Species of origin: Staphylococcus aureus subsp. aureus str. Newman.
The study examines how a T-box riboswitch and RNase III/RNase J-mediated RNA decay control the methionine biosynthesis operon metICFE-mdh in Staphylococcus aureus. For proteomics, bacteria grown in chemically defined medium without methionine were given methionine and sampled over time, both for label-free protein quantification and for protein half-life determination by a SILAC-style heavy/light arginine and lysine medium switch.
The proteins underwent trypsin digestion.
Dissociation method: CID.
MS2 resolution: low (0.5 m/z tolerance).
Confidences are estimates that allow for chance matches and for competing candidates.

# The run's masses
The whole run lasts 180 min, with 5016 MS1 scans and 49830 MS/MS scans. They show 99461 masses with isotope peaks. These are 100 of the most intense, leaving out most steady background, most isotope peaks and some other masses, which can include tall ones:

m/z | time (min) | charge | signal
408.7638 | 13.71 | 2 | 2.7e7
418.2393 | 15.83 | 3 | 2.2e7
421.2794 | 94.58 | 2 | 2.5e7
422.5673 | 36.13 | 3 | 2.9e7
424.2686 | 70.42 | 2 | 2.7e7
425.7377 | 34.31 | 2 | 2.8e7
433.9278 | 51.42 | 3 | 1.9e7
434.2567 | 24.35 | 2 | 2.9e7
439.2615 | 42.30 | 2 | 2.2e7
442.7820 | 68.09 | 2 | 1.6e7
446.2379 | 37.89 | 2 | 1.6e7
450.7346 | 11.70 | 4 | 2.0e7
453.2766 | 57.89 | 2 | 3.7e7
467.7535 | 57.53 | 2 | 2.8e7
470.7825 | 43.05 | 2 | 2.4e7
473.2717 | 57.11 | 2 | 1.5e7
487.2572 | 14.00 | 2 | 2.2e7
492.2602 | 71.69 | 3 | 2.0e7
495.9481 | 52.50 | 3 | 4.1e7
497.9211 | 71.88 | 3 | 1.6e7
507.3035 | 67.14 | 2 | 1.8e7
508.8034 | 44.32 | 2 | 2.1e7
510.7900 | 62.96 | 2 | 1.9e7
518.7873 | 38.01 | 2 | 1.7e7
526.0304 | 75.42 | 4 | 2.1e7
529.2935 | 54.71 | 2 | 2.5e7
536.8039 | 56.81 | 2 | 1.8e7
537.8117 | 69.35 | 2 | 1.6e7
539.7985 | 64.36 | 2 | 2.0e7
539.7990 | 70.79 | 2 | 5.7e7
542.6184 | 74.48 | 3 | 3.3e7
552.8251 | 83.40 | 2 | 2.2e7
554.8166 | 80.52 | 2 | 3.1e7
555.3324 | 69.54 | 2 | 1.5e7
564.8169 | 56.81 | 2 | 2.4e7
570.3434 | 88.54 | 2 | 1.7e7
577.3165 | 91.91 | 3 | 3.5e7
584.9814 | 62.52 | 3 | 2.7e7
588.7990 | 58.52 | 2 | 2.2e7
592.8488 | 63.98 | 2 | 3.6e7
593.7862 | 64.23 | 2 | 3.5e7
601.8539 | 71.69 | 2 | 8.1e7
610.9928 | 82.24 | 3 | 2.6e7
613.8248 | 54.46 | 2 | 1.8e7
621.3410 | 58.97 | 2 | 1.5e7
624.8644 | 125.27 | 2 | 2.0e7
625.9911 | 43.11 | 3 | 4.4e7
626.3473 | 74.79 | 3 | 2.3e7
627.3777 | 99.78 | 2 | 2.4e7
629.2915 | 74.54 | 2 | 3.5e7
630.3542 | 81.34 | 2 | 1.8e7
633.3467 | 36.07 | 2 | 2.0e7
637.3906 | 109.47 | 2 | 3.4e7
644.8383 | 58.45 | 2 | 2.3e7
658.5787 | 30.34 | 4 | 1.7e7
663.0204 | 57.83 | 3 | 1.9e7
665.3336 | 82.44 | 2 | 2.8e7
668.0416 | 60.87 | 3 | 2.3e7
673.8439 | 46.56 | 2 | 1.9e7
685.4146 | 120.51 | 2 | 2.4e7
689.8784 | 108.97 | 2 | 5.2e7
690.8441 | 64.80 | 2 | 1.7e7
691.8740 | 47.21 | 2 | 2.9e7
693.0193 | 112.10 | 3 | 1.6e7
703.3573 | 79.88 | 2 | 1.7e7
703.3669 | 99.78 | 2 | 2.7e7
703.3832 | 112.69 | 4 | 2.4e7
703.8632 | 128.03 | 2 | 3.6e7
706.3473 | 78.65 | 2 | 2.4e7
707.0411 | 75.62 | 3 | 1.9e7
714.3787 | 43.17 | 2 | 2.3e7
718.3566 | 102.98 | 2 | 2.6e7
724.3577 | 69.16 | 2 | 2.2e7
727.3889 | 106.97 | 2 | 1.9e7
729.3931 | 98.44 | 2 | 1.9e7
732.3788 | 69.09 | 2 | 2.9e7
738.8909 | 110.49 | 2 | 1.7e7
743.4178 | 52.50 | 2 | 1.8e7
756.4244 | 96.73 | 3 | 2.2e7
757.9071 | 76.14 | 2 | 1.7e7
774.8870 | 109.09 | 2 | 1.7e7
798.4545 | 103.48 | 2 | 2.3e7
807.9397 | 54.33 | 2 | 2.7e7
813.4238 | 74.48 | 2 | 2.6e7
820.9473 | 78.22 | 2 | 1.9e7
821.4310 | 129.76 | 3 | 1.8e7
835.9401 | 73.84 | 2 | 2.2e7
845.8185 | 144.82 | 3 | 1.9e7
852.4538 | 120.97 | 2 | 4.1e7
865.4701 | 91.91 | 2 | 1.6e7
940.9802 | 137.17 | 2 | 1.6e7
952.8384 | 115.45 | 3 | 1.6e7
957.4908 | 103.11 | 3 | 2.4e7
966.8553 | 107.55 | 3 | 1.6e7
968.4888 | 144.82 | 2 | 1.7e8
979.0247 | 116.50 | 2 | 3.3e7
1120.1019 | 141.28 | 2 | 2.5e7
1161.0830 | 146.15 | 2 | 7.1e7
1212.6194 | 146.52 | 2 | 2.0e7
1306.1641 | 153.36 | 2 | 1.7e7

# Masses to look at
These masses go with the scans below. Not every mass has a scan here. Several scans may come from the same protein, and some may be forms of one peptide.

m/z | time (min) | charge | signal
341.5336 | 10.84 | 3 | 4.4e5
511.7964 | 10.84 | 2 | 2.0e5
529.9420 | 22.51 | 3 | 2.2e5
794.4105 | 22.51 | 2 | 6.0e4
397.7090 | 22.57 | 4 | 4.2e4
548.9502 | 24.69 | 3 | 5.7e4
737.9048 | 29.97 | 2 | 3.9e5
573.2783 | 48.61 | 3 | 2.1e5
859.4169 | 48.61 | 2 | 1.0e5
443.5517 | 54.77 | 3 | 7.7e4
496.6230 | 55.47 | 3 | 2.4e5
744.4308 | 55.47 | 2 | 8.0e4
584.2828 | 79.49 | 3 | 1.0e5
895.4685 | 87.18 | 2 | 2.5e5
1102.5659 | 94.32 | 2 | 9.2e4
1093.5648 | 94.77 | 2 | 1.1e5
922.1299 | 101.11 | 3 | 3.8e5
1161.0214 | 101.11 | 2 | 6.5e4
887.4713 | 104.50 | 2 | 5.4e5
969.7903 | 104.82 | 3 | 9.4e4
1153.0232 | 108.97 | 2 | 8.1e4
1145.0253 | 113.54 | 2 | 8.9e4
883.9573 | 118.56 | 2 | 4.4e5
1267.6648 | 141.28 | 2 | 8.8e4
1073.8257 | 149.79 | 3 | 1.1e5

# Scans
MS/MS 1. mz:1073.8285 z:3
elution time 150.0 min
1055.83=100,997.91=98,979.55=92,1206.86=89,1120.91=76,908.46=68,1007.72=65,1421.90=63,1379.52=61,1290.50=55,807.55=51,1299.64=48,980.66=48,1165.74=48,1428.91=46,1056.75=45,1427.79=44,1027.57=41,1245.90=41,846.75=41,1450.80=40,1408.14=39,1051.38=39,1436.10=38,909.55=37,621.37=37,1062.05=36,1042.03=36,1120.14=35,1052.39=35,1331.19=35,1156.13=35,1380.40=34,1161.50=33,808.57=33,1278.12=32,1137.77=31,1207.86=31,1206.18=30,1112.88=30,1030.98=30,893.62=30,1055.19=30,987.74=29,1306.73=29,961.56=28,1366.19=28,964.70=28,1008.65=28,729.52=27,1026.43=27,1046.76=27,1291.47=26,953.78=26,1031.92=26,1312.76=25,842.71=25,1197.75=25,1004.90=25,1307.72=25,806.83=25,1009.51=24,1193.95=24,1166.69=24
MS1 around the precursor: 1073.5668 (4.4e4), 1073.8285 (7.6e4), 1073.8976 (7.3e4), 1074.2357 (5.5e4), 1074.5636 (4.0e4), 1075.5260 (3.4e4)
Peptide: no reliable match

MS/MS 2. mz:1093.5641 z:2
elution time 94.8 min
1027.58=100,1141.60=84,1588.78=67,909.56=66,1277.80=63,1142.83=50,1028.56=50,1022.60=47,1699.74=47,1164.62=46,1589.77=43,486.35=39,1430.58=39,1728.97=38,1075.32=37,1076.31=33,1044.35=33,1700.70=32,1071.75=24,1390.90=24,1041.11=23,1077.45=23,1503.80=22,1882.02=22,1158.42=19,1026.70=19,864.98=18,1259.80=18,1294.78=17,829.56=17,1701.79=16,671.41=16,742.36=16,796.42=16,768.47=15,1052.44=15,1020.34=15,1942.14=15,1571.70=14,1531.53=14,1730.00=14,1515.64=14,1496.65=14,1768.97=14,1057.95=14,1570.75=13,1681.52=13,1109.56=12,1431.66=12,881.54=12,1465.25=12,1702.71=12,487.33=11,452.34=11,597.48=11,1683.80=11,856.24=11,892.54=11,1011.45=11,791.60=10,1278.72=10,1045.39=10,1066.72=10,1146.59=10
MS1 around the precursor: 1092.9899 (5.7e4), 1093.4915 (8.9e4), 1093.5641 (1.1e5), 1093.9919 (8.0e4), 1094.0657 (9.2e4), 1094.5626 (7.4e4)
Peptide: M[+15.9949]D[-18.0106]NVPQLILSGQTNSTALGTK - good
Protein: Pyruvate oxidase (poxB, A0A0H3KIX5)
Explained peaks: {"a7": 768.47, "y8": 791.60, "b7": 796.42, "y17-H2O++": 856.24, "y17++": 864.98, "a8": 881.54, "y9 or b8-NH3": 892.54, "b8": 909.56, "y20++ or y10": 1020.34, "b9": 1022.60, "b10": 1109.56, "y12-H2O": 1146.59, "y12": 1164.62, "y13-H2O": 1259.80, "y13": 1277.80, "y13 M+1": 1278.72, "b12": 1294.78, "y14": 1390.90, "y15": 1503.80, "y17": 1728.97, "y17 M+1": 1730.00, "b17": 1768.97, "b18": 1882.02, "y19": 1942.14}

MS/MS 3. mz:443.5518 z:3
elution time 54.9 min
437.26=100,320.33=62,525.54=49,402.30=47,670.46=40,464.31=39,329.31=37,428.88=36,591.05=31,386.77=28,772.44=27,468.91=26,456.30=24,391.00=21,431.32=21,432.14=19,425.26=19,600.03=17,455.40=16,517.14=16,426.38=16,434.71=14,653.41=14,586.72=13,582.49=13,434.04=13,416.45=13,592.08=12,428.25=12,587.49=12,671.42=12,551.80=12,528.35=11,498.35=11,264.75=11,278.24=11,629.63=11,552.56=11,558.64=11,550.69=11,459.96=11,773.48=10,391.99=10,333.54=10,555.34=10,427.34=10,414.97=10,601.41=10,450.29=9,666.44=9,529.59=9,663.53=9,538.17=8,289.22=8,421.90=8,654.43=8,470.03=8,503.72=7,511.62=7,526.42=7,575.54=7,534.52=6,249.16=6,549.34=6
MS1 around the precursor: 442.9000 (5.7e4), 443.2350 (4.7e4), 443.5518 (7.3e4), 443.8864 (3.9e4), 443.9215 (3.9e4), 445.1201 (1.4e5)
Peptide: none found

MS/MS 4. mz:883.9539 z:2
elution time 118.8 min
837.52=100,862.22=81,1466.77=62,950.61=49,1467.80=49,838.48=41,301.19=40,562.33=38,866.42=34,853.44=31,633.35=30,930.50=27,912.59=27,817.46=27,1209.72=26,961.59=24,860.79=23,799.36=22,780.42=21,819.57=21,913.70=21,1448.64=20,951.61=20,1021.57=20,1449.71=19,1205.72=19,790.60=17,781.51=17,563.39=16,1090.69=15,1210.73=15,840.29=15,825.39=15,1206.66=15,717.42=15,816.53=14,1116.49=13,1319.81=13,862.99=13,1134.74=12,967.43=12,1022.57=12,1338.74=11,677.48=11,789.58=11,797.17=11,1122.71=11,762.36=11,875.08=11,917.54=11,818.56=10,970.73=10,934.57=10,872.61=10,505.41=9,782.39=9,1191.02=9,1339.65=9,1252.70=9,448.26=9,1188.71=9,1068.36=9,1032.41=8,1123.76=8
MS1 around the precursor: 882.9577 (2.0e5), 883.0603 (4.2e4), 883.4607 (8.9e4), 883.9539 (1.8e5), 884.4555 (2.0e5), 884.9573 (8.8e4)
Peptide: TLDVESTALGFAGGFPGK - firm
Protein: Tagatose-6-phosphate kinase (fruB, A0A0H3KF02)
Explained peaks: {"y3": 301.19, "y4": 448.26, "y5": 505.41, "y6": 562.33, "y6 M+1": 563.39, "y7": 633.35, "y8-H2O": 762.36, "y8": 780.42, "b8-H2O": 799.36, "b8": 817.46, "b8 M+1": 818.56, "y9": 837.52, "y9 M+1": 838.48, "precursor-H2O++": 875.08, "b9-H2O": 912.59, "b9": 930.50, "y10": 950.61, "y10 M+1": 951.61, "y11": 1021.57, "y11 M+1": 1022.57, "y12": 1122.71, "y12 M+1": 1123.76, "b11": 1134.74, "b12": 1205.72, "b12 M+1": 1206.66, "y13": 1209.72, "y13 M+1": 1210.73, "b14": 1319.81, "y14": 1338.74, "y14 M+1": 1339.65, "b15-H2O": 1448.64, "b15-H2O M+1": 1449.71, "b15": 1466.77, "b15 M+1": 1467.80}

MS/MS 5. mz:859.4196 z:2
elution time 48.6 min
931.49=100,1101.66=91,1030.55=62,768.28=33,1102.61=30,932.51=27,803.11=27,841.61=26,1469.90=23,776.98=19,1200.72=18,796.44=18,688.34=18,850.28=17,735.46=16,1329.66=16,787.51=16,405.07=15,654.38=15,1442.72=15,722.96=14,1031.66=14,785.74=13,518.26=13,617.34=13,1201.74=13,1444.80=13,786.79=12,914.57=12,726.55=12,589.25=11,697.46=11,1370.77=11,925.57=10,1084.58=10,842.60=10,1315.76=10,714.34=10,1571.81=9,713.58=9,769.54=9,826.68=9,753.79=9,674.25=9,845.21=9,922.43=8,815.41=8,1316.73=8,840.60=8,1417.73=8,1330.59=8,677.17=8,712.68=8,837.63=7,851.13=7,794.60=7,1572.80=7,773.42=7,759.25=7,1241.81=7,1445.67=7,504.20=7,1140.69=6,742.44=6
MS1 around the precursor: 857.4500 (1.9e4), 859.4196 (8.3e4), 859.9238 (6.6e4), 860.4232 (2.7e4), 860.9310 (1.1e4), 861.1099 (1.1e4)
Peptide: LC[+57.0215]EDVAVYNHQIEK - good
Protein: Pyruvate oxidase (poxB, A0A0H3KIX5)
Explained peaks: {"b4": 518.26, "a5": 589.25, "b5": 617.34, "y5": 654.38, "b6": 688.34, "y12++": 722.96, "y6": 768.28, "b7": 787.51, "y13++": 803.11, "precursor-H2O++": 850.28, "y7": 931.49, "y8": 1030.55, "y8 M+1": 1031.66, "y9-NH3": 1084.58, "y9": 1101.66, "y9 M+1": 1102.61, "y10": 1200.72, "y10 M+1": 1201.74, "y11": 1315.76, "y11 M+1": 1316.73, "b11": 1329.66, "b11 M+1": 1330.59, "b12": 1442.72, "y12": 1444.80, "y12 M+1": 1445.67, "b13": 1571.81, "b13 M+1": 1572.80}

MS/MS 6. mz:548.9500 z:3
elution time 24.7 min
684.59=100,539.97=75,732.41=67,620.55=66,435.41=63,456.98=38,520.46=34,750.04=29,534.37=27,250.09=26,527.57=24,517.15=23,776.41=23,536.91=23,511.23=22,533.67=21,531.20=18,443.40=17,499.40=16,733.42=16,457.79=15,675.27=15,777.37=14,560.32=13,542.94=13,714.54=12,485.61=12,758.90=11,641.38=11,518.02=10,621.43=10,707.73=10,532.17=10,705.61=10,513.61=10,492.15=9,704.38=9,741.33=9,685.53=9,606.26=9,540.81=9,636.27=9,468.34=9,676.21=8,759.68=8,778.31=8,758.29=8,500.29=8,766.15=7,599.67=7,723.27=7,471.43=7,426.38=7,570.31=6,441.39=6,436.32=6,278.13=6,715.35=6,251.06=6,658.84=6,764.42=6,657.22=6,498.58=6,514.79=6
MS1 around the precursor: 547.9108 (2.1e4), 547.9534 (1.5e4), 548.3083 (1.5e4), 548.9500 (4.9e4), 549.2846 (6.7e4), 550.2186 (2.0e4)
Peptide: [+57.0215]-GYKAEGLHGDITQAK - fair
Protein: DEAD-box ATP-dependent RNA helicase CshA (cshA, Q99SH6), if the peptide is right
Explained peaks: {"a2": 250.09, "b2": 278.13, "y8++": 435.41, "b8++ or y13+++": 456.98, "y10++": 520.46, "y5": 560.32, "b5": 606.26, "y12++": 620.55, "y6": 675.27, "y6 M+1": 676.21, "y13++": 684.59, "b13++": 714.54, "y7": 732.41, "y7 M+1": 733.42, "b14++": 750.04, "y14++": 766.15, "b7": 776.41, "b7 M+1": 777.37}

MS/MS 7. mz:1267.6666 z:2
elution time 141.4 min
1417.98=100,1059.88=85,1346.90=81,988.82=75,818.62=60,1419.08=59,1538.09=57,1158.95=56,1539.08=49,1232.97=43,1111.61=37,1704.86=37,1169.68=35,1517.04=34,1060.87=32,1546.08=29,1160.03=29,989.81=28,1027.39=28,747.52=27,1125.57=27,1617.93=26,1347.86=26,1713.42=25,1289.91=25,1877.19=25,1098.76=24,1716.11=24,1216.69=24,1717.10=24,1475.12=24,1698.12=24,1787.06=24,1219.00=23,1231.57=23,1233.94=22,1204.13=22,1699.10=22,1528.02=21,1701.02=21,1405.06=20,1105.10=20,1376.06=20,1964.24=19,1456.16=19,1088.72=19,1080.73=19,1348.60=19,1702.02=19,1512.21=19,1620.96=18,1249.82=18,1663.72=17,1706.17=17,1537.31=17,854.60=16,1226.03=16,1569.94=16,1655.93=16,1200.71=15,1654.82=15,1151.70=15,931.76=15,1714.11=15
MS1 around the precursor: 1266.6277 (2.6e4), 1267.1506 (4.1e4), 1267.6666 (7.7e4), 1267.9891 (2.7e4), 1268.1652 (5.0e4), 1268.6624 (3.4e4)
Peptide: VVNTVGSGDSTVAGMVAGIASGLTIEK at M+1 - firm
Protein: Tagatose-6-phosphate kinase (fruB, A0A0H3KF02)
Explained peaks: {"y7": 747.52, "y8": 818.62, "y9": 931.76, "y10": 988.82, "y10 M+1": 989.81, "y11": 1059.88, "y11 M+1": 1060.87, "a12": 1088.72, "b12-H2O": 1098.76, "y12": 1158.95, "y12 M+1": 1160.03, "b13-H2O": 1169.68, "y13": 1289.91, "y14": 1346.90, "y14 M+1": 1347.86, "y15": 1417.98, "y15 M+1": 1419.08, "y16": 1517.04, "b17-H2O": 1528.02, "b17": 1546.08, "y17": 1617.93, "b19-H2O": 1698.12, "b19-H2O M+1": 1699.10, "y18": 1704.86, "b19": 1716.11, "b19 M+1": 1717.10, "b20": 1787.06, "y20": 1877.19, "y21": 1964.24}

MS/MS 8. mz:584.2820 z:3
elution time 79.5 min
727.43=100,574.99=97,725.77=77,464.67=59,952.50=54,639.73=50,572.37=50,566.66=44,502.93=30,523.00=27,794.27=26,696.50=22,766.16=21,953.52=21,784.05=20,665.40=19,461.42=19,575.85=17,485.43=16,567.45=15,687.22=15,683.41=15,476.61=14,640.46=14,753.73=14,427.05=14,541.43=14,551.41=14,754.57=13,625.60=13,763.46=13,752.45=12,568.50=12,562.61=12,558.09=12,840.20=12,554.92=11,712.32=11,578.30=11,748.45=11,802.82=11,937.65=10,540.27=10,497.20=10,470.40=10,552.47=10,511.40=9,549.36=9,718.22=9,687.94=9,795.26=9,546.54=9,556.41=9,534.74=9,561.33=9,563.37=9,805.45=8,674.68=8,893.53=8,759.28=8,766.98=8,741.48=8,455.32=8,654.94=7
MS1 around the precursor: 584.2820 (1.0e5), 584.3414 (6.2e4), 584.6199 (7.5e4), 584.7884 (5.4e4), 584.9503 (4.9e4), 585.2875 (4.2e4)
Peptide: EDDIKEKVENWMSK - firm
Protein: DEAD-box ATP-dependent RNA helicase CshA (cshA, Q99SH6)
Explained peaks: {"b4-H2O": 455.32, "y11+++": 464.67, "y8++": 511.40, "y4": 551.41, "y10++": 639.73, "y5": 665.40, "y11++": 696.50, "b6-H2O": 712.32, "b12++": 759.28, "y6": 794.27, "y6 M+1": 795.26, "y7": 893.53}

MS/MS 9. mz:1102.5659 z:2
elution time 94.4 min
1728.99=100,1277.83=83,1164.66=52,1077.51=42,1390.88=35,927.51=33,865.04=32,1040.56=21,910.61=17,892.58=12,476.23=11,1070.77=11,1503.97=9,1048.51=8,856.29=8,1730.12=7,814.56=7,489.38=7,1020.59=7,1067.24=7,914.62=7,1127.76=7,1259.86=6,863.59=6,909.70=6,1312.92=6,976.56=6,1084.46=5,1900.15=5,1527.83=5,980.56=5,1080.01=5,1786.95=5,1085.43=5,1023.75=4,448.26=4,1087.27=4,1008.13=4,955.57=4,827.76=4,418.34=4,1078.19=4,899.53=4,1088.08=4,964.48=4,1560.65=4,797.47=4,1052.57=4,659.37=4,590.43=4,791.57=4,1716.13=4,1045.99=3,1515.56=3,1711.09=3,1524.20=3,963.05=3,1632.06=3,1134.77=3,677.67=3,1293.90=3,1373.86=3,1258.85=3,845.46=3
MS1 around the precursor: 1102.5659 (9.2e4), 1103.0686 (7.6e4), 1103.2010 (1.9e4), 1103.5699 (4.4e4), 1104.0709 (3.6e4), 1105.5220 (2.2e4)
Against scan 2, the neutral mass is about 18.00 Da heavier. The peaks in common include that scan's y8, y12, y13, y14, y15, y17 and y17++. Moved by the same mass: that scan's b7 to 814.56, b8 to 927.51, b9 to 1040.56, b10 to 1127.76, b17 to 1786.95.
Peptide: M[+15.9949]DNVPQLILSGQTNSTALGTK - firm
Protein: Pyruvate oxidase (poxB, A0A0H3KIX5)
Explained peaks: {"y4": 418.34, "a4": 448.26, "b4": 476.23, "y5": 489.38, "y6": 590.43, "y7-H2O": 659.37, "y8": 791.57, "b7-NH3": 797.47, "b7": 814.56, "y17-H2O++": 856.29, "y17++": 865.04, "y9": 892.58, "a8": 899.53, "b8-NH3": 910.61, "y18++": 914.62, "b8": 927.51, "y10": 1020.59, "b9": 1040.56, "y11": 1077.51, "b10": 1127.76, "y12": 1164.66, "y13-H2O": 1259.86, "y13": 1277.83, "y14-NH3": 1373.86, "y14": 1390.88, "y15": 1503.97, "b14": 1527.83, "y16": 1632.06, "y17-H2O": 1711.09, "y17": 1728.99, "y17 M+1": 1730.12, "b17": 1786.95, "b18": 1900.15}

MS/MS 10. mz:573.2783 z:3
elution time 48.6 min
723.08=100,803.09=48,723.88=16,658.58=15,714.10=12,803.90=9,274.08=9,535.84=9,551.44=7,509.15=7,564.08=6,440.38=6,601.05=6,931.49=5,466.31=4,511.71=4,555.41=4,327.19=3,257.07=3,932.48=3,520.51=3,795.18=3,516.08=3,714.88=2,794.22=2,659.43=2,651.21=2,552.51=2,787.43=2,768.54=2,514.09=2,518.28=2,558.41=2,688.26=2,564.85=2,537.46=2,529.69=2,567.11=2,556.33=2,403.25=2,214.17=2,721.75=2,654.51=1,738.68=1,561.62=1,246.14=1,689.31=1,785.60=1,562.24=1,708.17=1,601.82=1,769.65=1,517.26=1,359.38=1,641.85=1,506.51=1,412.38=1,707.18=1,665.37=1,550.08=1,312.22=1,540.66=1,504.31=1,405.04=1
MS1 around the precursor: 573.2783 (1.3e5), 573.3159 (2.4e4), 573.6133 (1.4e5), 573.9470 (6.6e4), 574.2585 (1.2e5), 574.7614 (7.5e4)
The same neutral mass as scan 5, at another charge and at about the same time. The peaks in common include that scan's b7, y6, y7, y12++ and y13++.
Peptide: LC[+57.0215]EDVAVYNHQIEK - firm
Protein: Pyruvate oxidase (poxB, A0A0H3KIX5)
Explained peaks: {"b2": 274.08, "y7++": 466.31, "y8++": 516.08, "y13+++": 535.84, "y9++": 551.44, "y11++": 658.58, "y12-H2O++": 714.10, "y12++": 723.08, "y6": 768.54, "y6 M+1": 769.65, "b7": 787.43, "y13++": 803.09, "y7": 931.49}

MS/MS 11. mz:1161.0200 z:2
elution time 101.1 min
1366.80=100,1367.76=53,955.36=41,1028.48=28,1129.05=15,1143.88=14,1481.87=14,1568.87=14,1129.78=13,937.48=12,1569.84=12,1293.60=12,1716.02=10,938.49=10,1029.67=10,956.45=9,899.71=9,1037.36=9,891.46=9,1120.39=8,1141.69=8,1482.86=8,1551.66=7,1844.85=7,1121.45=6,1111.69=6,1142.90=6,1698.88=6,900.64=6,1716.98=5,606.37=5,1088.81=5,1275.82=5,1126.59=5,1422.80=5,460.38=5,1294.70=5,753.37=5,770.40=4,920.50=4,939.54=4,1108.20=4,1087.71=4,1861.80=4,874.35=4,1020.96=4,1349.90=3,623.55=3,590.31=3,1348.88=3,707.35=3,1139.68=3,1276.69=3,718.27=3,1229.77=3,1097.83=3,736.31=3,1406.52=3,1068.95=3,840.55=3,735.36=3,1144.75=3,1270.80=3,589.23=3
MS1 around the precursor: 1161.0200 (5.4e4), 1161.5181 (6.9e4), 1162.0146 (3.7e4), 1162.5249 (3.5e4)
Peptide: TM[+15.9949]NNEM[+15.9949]SDPQIEEFYTIVK - firm
Protein: DEAD-box ATP-dependent RNA helicase CshA (cshA, Q99SH6)
Explained peaks: {"y4": 460.38, "b5-NH3": 589.23, "y5": 623.55, "b6-H2O": 735.36, "b6-NH3": 736.31, "b6": 753.37, "y6": 770.40, "y7": 899.71, "y7 M+1": 900.64, "b8-H2O": 937.48, "b8": 955.36, "b8 M+1": 956.45, "y8": 1028.48, "y8 M+1": 1029.67, "y17++": 1037.36, "y9": 1141.69, "b11": 1293.60, "b11 M+1": 1294.70, "y11-H2O": 1348.88, "y11": 1366.80, "y11 M+1": 1367.76, "y12": 1481.87, "y12 M+1": 1482.86, "b13": 1551.66, "y13": 1568.87, "y13 M+1": 1569.84, "y14": 1716.02, "y14 M+1": 1716.98, "b15": 1861.80}

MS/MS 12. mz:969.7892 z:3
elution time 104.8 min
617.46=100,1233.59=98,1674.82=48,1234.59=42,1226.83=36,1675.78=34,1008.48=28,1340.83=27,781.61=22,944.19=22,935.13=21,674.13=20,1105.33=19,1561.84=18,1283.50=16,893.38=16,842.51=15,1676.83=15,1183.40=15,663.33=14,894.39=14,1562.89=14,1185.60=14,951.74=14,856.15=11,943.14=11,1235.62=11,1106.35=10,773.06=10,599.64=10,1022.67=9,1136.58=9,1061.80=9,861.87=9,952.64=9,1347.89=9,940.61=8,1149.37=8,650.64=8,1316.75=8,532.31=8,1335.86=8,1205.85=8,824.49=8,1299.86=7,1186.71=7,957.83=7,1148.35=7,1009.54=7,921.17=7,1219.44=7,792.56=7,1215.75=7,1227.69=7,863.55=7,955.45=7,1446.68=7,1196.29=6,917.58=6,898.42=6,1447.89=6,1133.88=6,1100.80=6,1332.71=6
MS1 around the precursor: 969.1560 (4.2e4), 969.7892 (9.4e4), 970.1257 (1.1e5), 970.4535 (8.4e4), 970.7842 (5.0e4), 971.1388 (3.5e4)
Peptide: [+57.0215]-GLDISGVSHVYNFDIPQDTESYTHR - tentative
Protein: DEAD-box ATP-dependent RNA helicase CshA (cshA, Q99SH6), if the peptide is right
Explained peaks: {"y10++": 617.46, "b12++": 650.64, "y5": 663.33, "b14++": 781.61, "y6": 792.56, "y14++": 861.87, "y7": 893.38, "y8": 1008.48, "y8 M+1": 1009.54, "b10": 1022.67, "y17++": 1061.80, "y18++": 1105.33, "y9": 1136.58, "y20++": 1183.40, "b11": 1185.60, "b11 M+1": 1186.71, "y21++": 1226.83, "y10": 1233.59, "y10 M+1": 1234.59, "y22++": 1283.50, "y23++": 1340.83, "b13": 1446.68, "b14": 1561.84, "b14 M+1": 1562.89, "b15": 1674.82, "b15 M+1": 1675.78}

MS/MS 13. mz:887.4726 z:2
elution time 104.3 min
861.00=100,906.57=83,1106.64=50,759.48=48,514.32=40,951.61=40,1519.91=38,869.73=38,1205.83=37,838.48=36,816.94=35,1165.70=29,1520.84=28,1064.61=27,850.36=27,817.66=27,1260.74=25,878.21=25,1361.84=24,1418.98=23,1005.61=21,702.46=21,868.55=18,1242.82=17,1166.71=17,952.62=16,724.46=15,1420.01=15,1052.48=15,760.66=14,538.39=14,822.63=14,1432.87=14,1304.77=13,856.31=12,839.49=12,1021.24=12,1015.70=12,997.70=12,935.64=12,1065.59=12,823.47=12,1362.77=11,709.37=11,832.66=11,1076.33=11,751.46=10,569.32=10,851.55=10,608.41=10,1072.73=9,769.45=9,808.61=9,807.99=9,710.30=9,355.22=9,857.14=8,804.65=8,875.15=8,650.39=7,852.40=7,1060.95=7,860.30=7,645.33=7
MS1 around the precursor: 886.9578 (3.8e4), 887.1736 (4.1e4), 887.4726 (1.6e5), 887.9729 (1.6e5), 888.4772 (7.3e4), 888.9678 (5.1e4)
Peptide: GQGVQVVTVFGGMPIER - firm
Protein: DEAD-box ATP-dependent RNA helicase CshA (cshA, Q99SH6)
Explained peaks: {"y4": 514.32, "b6": 569.32, "y5": 645.33, "b7-H2O": 650.39, "y6": 702.46, "b8-H2O": 751.46, "y7": 759.48, "y7 M+1": 760.66, "b8": 769.45, "b9": 868.55, "y8": 906.57, "b10-H2O": 997.70, "y9": 1005.61, "b10": 1015.70, "b11": 1072.73, "y10": 1106.64, "y11": 1205.83, "b13-H2O": 1242.82, "b13": 1260.74, "y12": 1304.77, "y13": 1432.87}

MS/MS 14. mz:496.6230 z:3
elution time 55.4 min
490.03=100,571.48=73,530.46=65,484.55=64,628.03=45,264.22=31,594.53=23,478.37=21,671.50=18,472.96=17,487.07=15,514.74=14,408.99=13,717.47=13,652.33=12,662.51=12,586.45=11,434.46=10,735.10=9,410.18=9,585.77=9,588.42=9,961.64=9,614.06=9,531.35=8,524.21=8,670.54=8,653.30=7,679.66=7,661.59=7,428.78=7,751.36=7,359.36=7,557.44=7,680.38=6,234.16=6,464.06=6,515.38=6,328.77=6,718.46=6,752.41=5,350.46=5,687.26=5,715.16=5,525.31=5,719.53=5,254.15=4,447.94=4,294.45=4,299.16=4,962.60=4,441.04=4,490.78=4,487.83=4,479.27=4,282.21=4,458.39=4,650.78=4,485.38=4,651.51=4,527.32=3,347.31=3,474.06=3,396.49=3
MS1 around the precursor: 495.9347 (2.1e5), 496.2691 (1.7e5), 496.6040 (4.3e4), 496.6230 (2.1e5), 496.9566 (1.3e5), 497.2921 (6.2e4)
Peptide: RRVDELTSALISK - firm
Protein: DEAD-box ATP-dependent RNA helicase CshA (cshA, Q99SH6)
Explained peaks: {"y2": 234.16, "b4++": 264.22, "y3": 347.31, "b9++": 514.74, "b4": 527.32, "b10++": 571.48, "y11++": 588.42, "b11++": 628.03, "b12-H2O++": 662.51, "b12++": 671.50, "y9": 961.64, "y9 M+1": 962.60}

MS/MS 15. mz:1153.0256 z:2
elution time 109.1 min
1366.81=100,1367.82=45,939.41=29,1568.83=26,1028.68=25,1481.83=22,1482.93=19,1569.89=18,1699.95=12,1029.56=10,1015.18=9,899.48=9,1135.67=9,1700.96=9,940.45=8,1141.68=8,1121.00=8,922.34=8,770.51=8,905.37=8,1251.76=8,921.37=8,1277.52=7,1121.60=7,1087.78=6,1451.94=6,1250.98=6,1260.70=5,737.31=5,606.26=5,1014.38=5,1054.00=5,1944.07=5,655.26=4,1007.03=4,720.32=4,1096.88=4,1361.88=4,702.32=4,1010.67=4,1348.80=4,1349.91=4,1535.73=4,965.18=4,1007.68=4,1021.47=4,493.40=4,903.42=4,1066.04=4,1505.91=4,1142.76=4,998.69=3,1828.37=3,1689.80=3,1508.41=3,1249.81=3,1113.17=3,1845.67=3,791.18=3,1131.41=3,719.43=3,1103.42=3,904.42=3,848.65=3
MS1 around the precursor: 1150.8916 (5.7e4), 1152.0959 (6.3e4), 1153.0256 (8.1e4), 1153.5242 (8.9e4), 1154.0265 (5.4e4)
Compared with scan 11, the neutral mass is about 15.99 Da lighter. Recurring here: that scan's y6, y7, y8, y9, y11, y12 and y13. Shifted by that mass: that scan's b6 to 737.31, b8 to 939.41, b11 to 1277.52, b13 to 1535.73, b15 to 1845.67.
Peptide: TM[+15.9949]NNEMSDPQIEEFYTIVK - firm
Protein: DEAD-box ATP-dependent RNA helicase CshA (cshA, Q99SH6)
Explained peaks: {"b5": 606.26, "b6-H2O": 719.43, "b6-NH3": 720.32, "b6": 737.31, "y6": 770.51, "y7": 899.48, "b8-H2O": 921.37, "b8-NH3": 922.34, "b8": 939.41, "b8 M+1": 940.45, "y8-H2O": 1010.67, "y8": 1028.68, "y8 M+1": 1029.56, "y9": 1141.68, "y9 M+1": 1142.76, "y10-H2O": 1251.76, "b11-NH3": 1260.70, "b11": 1277.52, "y11-H2O": 1348.80, "y11": 1366.81, "y11 M+1": 1367.82, "y12": 1481.83, "y12 M+1": 1482.93, "b13": 1535.73, "y13": 1568.83, "y13 M+1": 1569.89, "y14": 1699.95, "y14 M+1": 1700.96, "b15": 1845.67}

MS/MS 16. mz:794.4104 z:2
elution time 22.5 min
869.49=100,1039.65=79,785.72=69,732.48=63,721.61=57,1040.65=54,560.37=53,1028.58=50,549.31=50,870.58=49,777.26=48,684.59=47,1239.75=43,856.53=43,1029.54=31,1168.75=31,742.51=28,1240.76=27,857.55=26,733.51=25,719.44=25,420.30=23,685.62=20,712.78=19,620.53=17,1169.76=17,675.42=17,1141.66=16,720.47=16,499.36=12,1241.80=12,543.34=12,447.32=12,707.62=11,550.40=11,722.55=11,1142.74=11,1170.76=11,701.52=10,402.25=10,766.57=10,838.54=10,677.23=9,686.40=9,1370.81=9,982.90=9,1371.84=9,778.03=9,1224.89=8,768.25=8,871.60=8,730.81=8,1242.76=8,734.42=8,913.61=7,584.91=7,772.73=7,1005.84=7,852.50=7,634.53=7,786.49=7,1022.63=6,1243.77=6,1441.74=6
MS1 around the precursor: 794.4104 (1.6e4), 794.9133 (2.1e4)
Peptide: GYKAEGLHGDITQAK - firm
Protein: DEAD-box ATP-dependent RNA helicase CshA (cshA, Q99SH6)
Explained peaks: {"b4-H2O": 402.25, "b4": 420.30, "y4": 447.32, "y5-NH3": 543.34, "b5": 549.31, "b5 M+1": 550.40, "y5": 560.37, "y11++": 584.91, "y12++": 620.53, "y6": 675.42, "y13++": 684.59, "b7-H2O": 701.52, "b7": 719.44, "b14++": 721.61, "y7": 732.48, "y7 M+1": 733.51, "precursor-H2O++": 785.72, "b8-H2O": 838.54, "y8-NH3": 852.50, "b8": 856.53, "b8 M+1": 857.55, "y8": 869.49, "y8 M+1": 870.58, "b9": 913.61, "y10-NH3": 1022.63, "b10": 1028.58, "b10 M+1": 1029.54, "y10": 1039.65, "y10 M+1": 1040.65, "b11": 1141.66, "b11 M+1": 1142.74, "y11": 1168.75, "y11 M+1": 1169.76, "y12": 1239.75, "y12 M+1": 1240.76, "b13": 1370.81, "b13 M+1": 1371.84, "b14": 1441.74}

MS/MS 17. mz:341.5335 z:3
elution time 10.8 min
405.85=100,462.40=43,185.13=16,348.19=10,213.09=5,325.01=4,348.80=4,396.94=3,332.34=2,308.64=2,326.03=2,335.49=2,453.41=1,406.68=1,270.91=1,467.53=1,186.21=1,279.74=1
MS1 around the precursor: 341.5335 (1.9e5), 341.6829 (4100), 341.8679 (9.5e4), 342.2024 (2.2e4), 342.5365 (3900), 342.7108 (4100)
Peptide: VIDHLNRR - firm
Protein: DEAD-box ATP-dependent RNA helicase CshA (cshA, Q99SH6)
Explained peaks: {"a2": 185.13, "b2": 213.09, "y5++": 348.19, "y6-H2O++": 396.94, "y6++": 405.85, "y7++": 462.40}

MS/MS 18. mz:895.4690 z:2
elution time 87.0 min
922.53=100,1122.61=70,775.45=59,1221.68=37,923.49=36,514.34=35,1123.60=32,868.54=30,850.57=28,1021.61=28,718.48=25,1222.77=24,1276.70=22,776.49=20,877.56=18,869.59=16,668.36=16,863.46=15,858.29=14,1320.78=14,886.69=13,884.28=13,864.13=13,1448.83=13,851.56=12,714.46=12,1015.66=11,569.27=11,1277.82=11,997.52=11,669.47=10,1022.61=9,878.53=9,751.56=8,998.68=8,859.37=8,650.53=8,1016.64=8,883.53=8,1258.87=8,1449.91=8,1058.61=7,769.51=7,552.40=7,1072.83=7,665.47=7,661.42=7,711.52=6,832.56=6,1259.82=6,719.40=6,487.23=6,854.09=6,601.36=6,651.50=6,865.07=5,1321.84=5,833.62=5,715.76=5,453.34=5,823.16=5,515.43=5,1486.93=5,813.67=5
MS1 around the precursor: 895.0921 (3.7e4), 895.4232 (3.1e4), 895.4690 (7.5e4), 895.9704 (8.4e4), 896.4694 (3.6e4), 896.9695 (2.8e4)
Compared with scan 13, this peptide measures about 15.99 Da heavier. Shared peaks include scan 13's b6, b8, b9, b10 and y4. Moved by the same mass: scan 13's b13 to 1276.70, y5 to 661.42, y6 to 718.48, y7 to 775.45, y8 to 922.53.
Peptide: GQGVQVVTVFGGM[+15.9949]PIER - firm
Protein: DEAD-box ATP-dependent RNA helicase CshA (cshA, Q99SH6)
Explained peaks: {"b5-NH3": 453.34, "y4": 514.34, "y4 M+1": 515.43, "b6-NH3": 552.40, "b6": 569.27, "b7-H2O": 650.53, "y5": 661.42, "b7": 668.36, "y6": 718.48, "y6 M+1": 719.40, "b8-H2O": 751.56, "b8": 769.51, "y7": 775.45, "y7 M+1": 776.49, "b9-H2O": 850.57, "b9": 868.54, "b9 M+1": 869.59, "precursor-H2O++": 886.69, "y8": 922.53, "y8 M+1": 923.49, "b10-H2O": 997.52, "b10-H2O M+1": 998.68, "b10": 1015.66, "b10 M+1": 1016.64, "y9": 1021.61, "y9 M+1": 1022.61, "y10": 1122.61, "y10 M+1": 1123.60, "y11": 1221.68, "y11 M+1": 1222.77, "b13": 1276.70, "b13 M+1": 1277.82, "y12": 1320.78, "y12 M+1": 1321.84, "y13": 1448.83, "y13 M+1": 1449.91, "b15": 1486.93}

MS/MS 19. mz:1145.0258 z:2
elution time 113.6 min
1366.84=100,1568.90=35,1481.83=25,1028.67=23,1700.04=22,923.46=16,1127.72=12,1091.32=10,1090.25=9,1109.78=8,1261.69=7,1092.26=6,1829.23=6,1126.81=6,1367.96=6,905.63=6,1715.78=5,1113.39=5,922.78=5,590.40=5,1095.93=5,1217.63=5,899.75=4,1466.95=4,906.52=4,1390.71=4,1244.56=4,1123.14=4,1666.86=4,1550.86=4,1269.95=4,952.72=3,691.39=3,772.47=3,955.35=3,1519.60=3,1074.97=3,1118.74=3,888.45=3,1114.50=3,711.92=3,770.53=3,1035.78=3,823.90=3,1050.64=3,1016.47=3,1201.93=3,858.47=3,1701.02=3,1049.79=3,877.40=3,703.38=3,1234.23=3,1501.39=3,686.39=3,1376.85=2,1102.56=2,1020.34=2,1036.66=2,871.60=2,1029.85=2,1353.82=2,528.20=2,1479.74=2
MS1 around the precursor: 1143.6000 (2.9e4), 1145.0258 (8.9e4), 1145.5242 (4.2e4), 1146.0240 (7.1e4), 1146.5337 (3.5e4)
Against scan 15, this peptide measures about 16.00 Da lighter. The peaks in common include scan 15's y6, y7, y8, y11, y12, y13 and y14. Shifted by that mass: scan 15's b5 to 590.40, b8 to 923.46, b11 to 1261.69, b13 to 1519.60.
Peptide: TMNNEMSDPQIEEFYTIVK - firm
Protein: DEAD-box ATP-dependent RNA helicase CshA (cshA, Q99SH6)
Explained peaks: {"b5": 590.40, "b6-H2O": 703.38, "y6": 770.53, "y7": 899.75, "b8": 923.46, "y8": 1028.67, "y8 M+1": 1029.85, "b11-NH3": 1244.56, "b11": 1261.69, "y10": 1269.95, "y11": 1366.84, "y11 M+1": 1367.96, "b12": 1390.71, "y12": 1481.83, "b13": 1519.60, "y13-H2O": 1550.86, "y13": 1568.90, "b14": 1666.86, "y14": 1700.04, "y14 M+1": 1701.02}

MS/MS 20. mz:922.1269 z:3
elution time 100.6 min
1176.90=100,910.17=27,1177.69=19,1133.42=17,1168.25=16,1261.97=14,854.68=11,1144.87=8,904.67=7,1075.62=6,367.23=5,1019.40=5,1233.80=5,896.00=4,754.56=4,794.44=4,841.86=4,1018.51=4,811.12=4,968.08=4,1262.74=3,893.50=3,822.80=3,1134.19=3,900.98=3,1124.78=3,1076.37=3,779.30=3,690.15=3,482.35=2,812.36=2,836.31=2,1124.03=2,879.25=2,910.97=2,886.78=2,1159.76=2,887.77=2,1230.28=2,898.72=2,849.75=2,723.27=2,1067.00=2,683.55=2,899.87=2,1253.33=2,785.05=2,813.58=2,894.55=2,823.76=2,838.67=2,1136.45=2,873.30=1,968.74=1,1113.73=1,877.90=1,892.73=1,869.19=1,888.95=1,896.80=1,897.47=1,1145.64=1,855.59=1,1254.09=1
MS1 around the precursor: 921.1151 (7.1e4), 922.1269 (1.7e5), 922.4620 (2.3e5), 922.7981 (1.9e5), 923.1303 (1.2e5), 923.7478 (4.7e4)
Peptide: ELGISDNTVQSLESM[+15.9949]GFKEPTPIQK - firm
Protein: DEAD-box ATP-dependent RNA helicase CshA (cshA, Q99SH6)
Explained peaks: {"b5-H2O": 482.35, "y12++": 690.15, "y13++": 754.56, "y7-H2O": 794.44, "y15++": 854.68, "y18++": 1018.51, "y19++": 1075.62, "y20++": 1133.42, "y21++": 1176.90, "y23++": 1261.97}

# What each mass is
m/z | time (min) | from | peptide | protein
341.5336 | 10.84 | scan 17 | VIDHLNRR | cshA
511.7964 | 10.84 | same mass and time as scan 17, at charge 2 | VIDHLNRR | cshA
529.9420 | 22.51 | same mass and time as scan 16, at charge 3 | GYKAEGLHGDITQAK | cshA
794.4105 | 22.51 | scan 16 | GYKAEGLHGDITQAK | cshA
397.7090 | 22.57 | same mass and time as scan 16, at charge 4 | GYKAEGLHGDITQAK | cshA
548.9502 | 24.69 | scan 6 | [+57.0215]-GYKAEGLHGDITQAK (uncertain) | cshA, if the peptide is right
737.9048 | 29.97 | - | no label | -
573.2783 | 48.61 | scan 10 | LC[+57.0215]EDVAVYNHQIEK | poxB
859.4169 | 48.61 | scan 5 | LC[+57.0215]EDVAVYNHQIEK | poxB
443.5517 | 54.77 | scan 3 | no label | -
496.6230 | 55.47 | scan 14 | RRVDELTSALISK | cshA
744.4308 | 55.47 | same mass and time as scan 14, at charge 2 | RRVDELTSALISK | cshA
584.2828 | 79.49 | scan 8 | EDDIKEKVENWMSK | cshA
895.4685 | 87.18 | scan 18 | GQGVQVVTVFGGM[+15.9949]PIER | cshA
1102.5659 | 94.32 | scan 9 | M[+15.9949]DNVPQLILSGQTNSTALGTK | poxB
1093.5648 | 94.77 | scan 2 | M[+15.9949]D[-18.0106]NVPQLILSGQTNSTALGTK | poxB
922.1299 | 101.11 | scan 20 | ELGISDNTVQSLESM[+15.9949]GFKEPTPIQK | cshA
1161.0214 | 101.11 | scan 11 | TM[+15.9949]NNEM[+15.9949]SDPQIEEFYTIVK | cshA
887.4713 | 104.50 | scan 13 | GQGVQVVTVFGGMPIER | cshA
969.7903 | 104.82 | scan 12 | [+57.0215]-GLDISGVSHVYNFDIPQDTESYTHR (uncertain) | cshA, if the peptide is right
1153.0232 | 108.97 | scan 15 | TM[+15.9949]NNEMSDPQIEEFYTIVK | cshA
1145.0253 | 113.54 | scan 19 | TMNNEMSDPQIEEFYTIVK | cshA
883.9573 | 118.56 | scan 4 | TLDVESTALGFAGGFPGK | fruB
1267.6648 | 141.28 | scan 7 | VVNTVGSGDSTVAGMVAGIASGLTIEK at M+1 | fruB
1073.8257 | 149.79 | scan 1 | no label | -

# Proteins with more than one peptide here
- Scans 2, 5, 9 and 10: 2 peptides of Pyruvate oxidase (poxB, A0A0H3KIX5). These scans cover residues 92-112 and 122-135 of its 579 residues.
- Scans 4 and 7: 2 peptides of Tagatose-6-phosphate kinase (fruB, A0A0H3KF02). These scans cover residues 48-65 and 241-267 of its 306 residues.
- Scans 8, 11, 13, 14, 15, 16, 17, 18, 19 and 20: 7 peptides of DEAD-box ATP-dependent RNA helicase CshA (cshA, Q99SH6). These scans cover residues 6-30, 95-111, 130-137, 205-223, 251-278 and 379-392 of its 506 residues. Scans 6 and 12 may belong here too.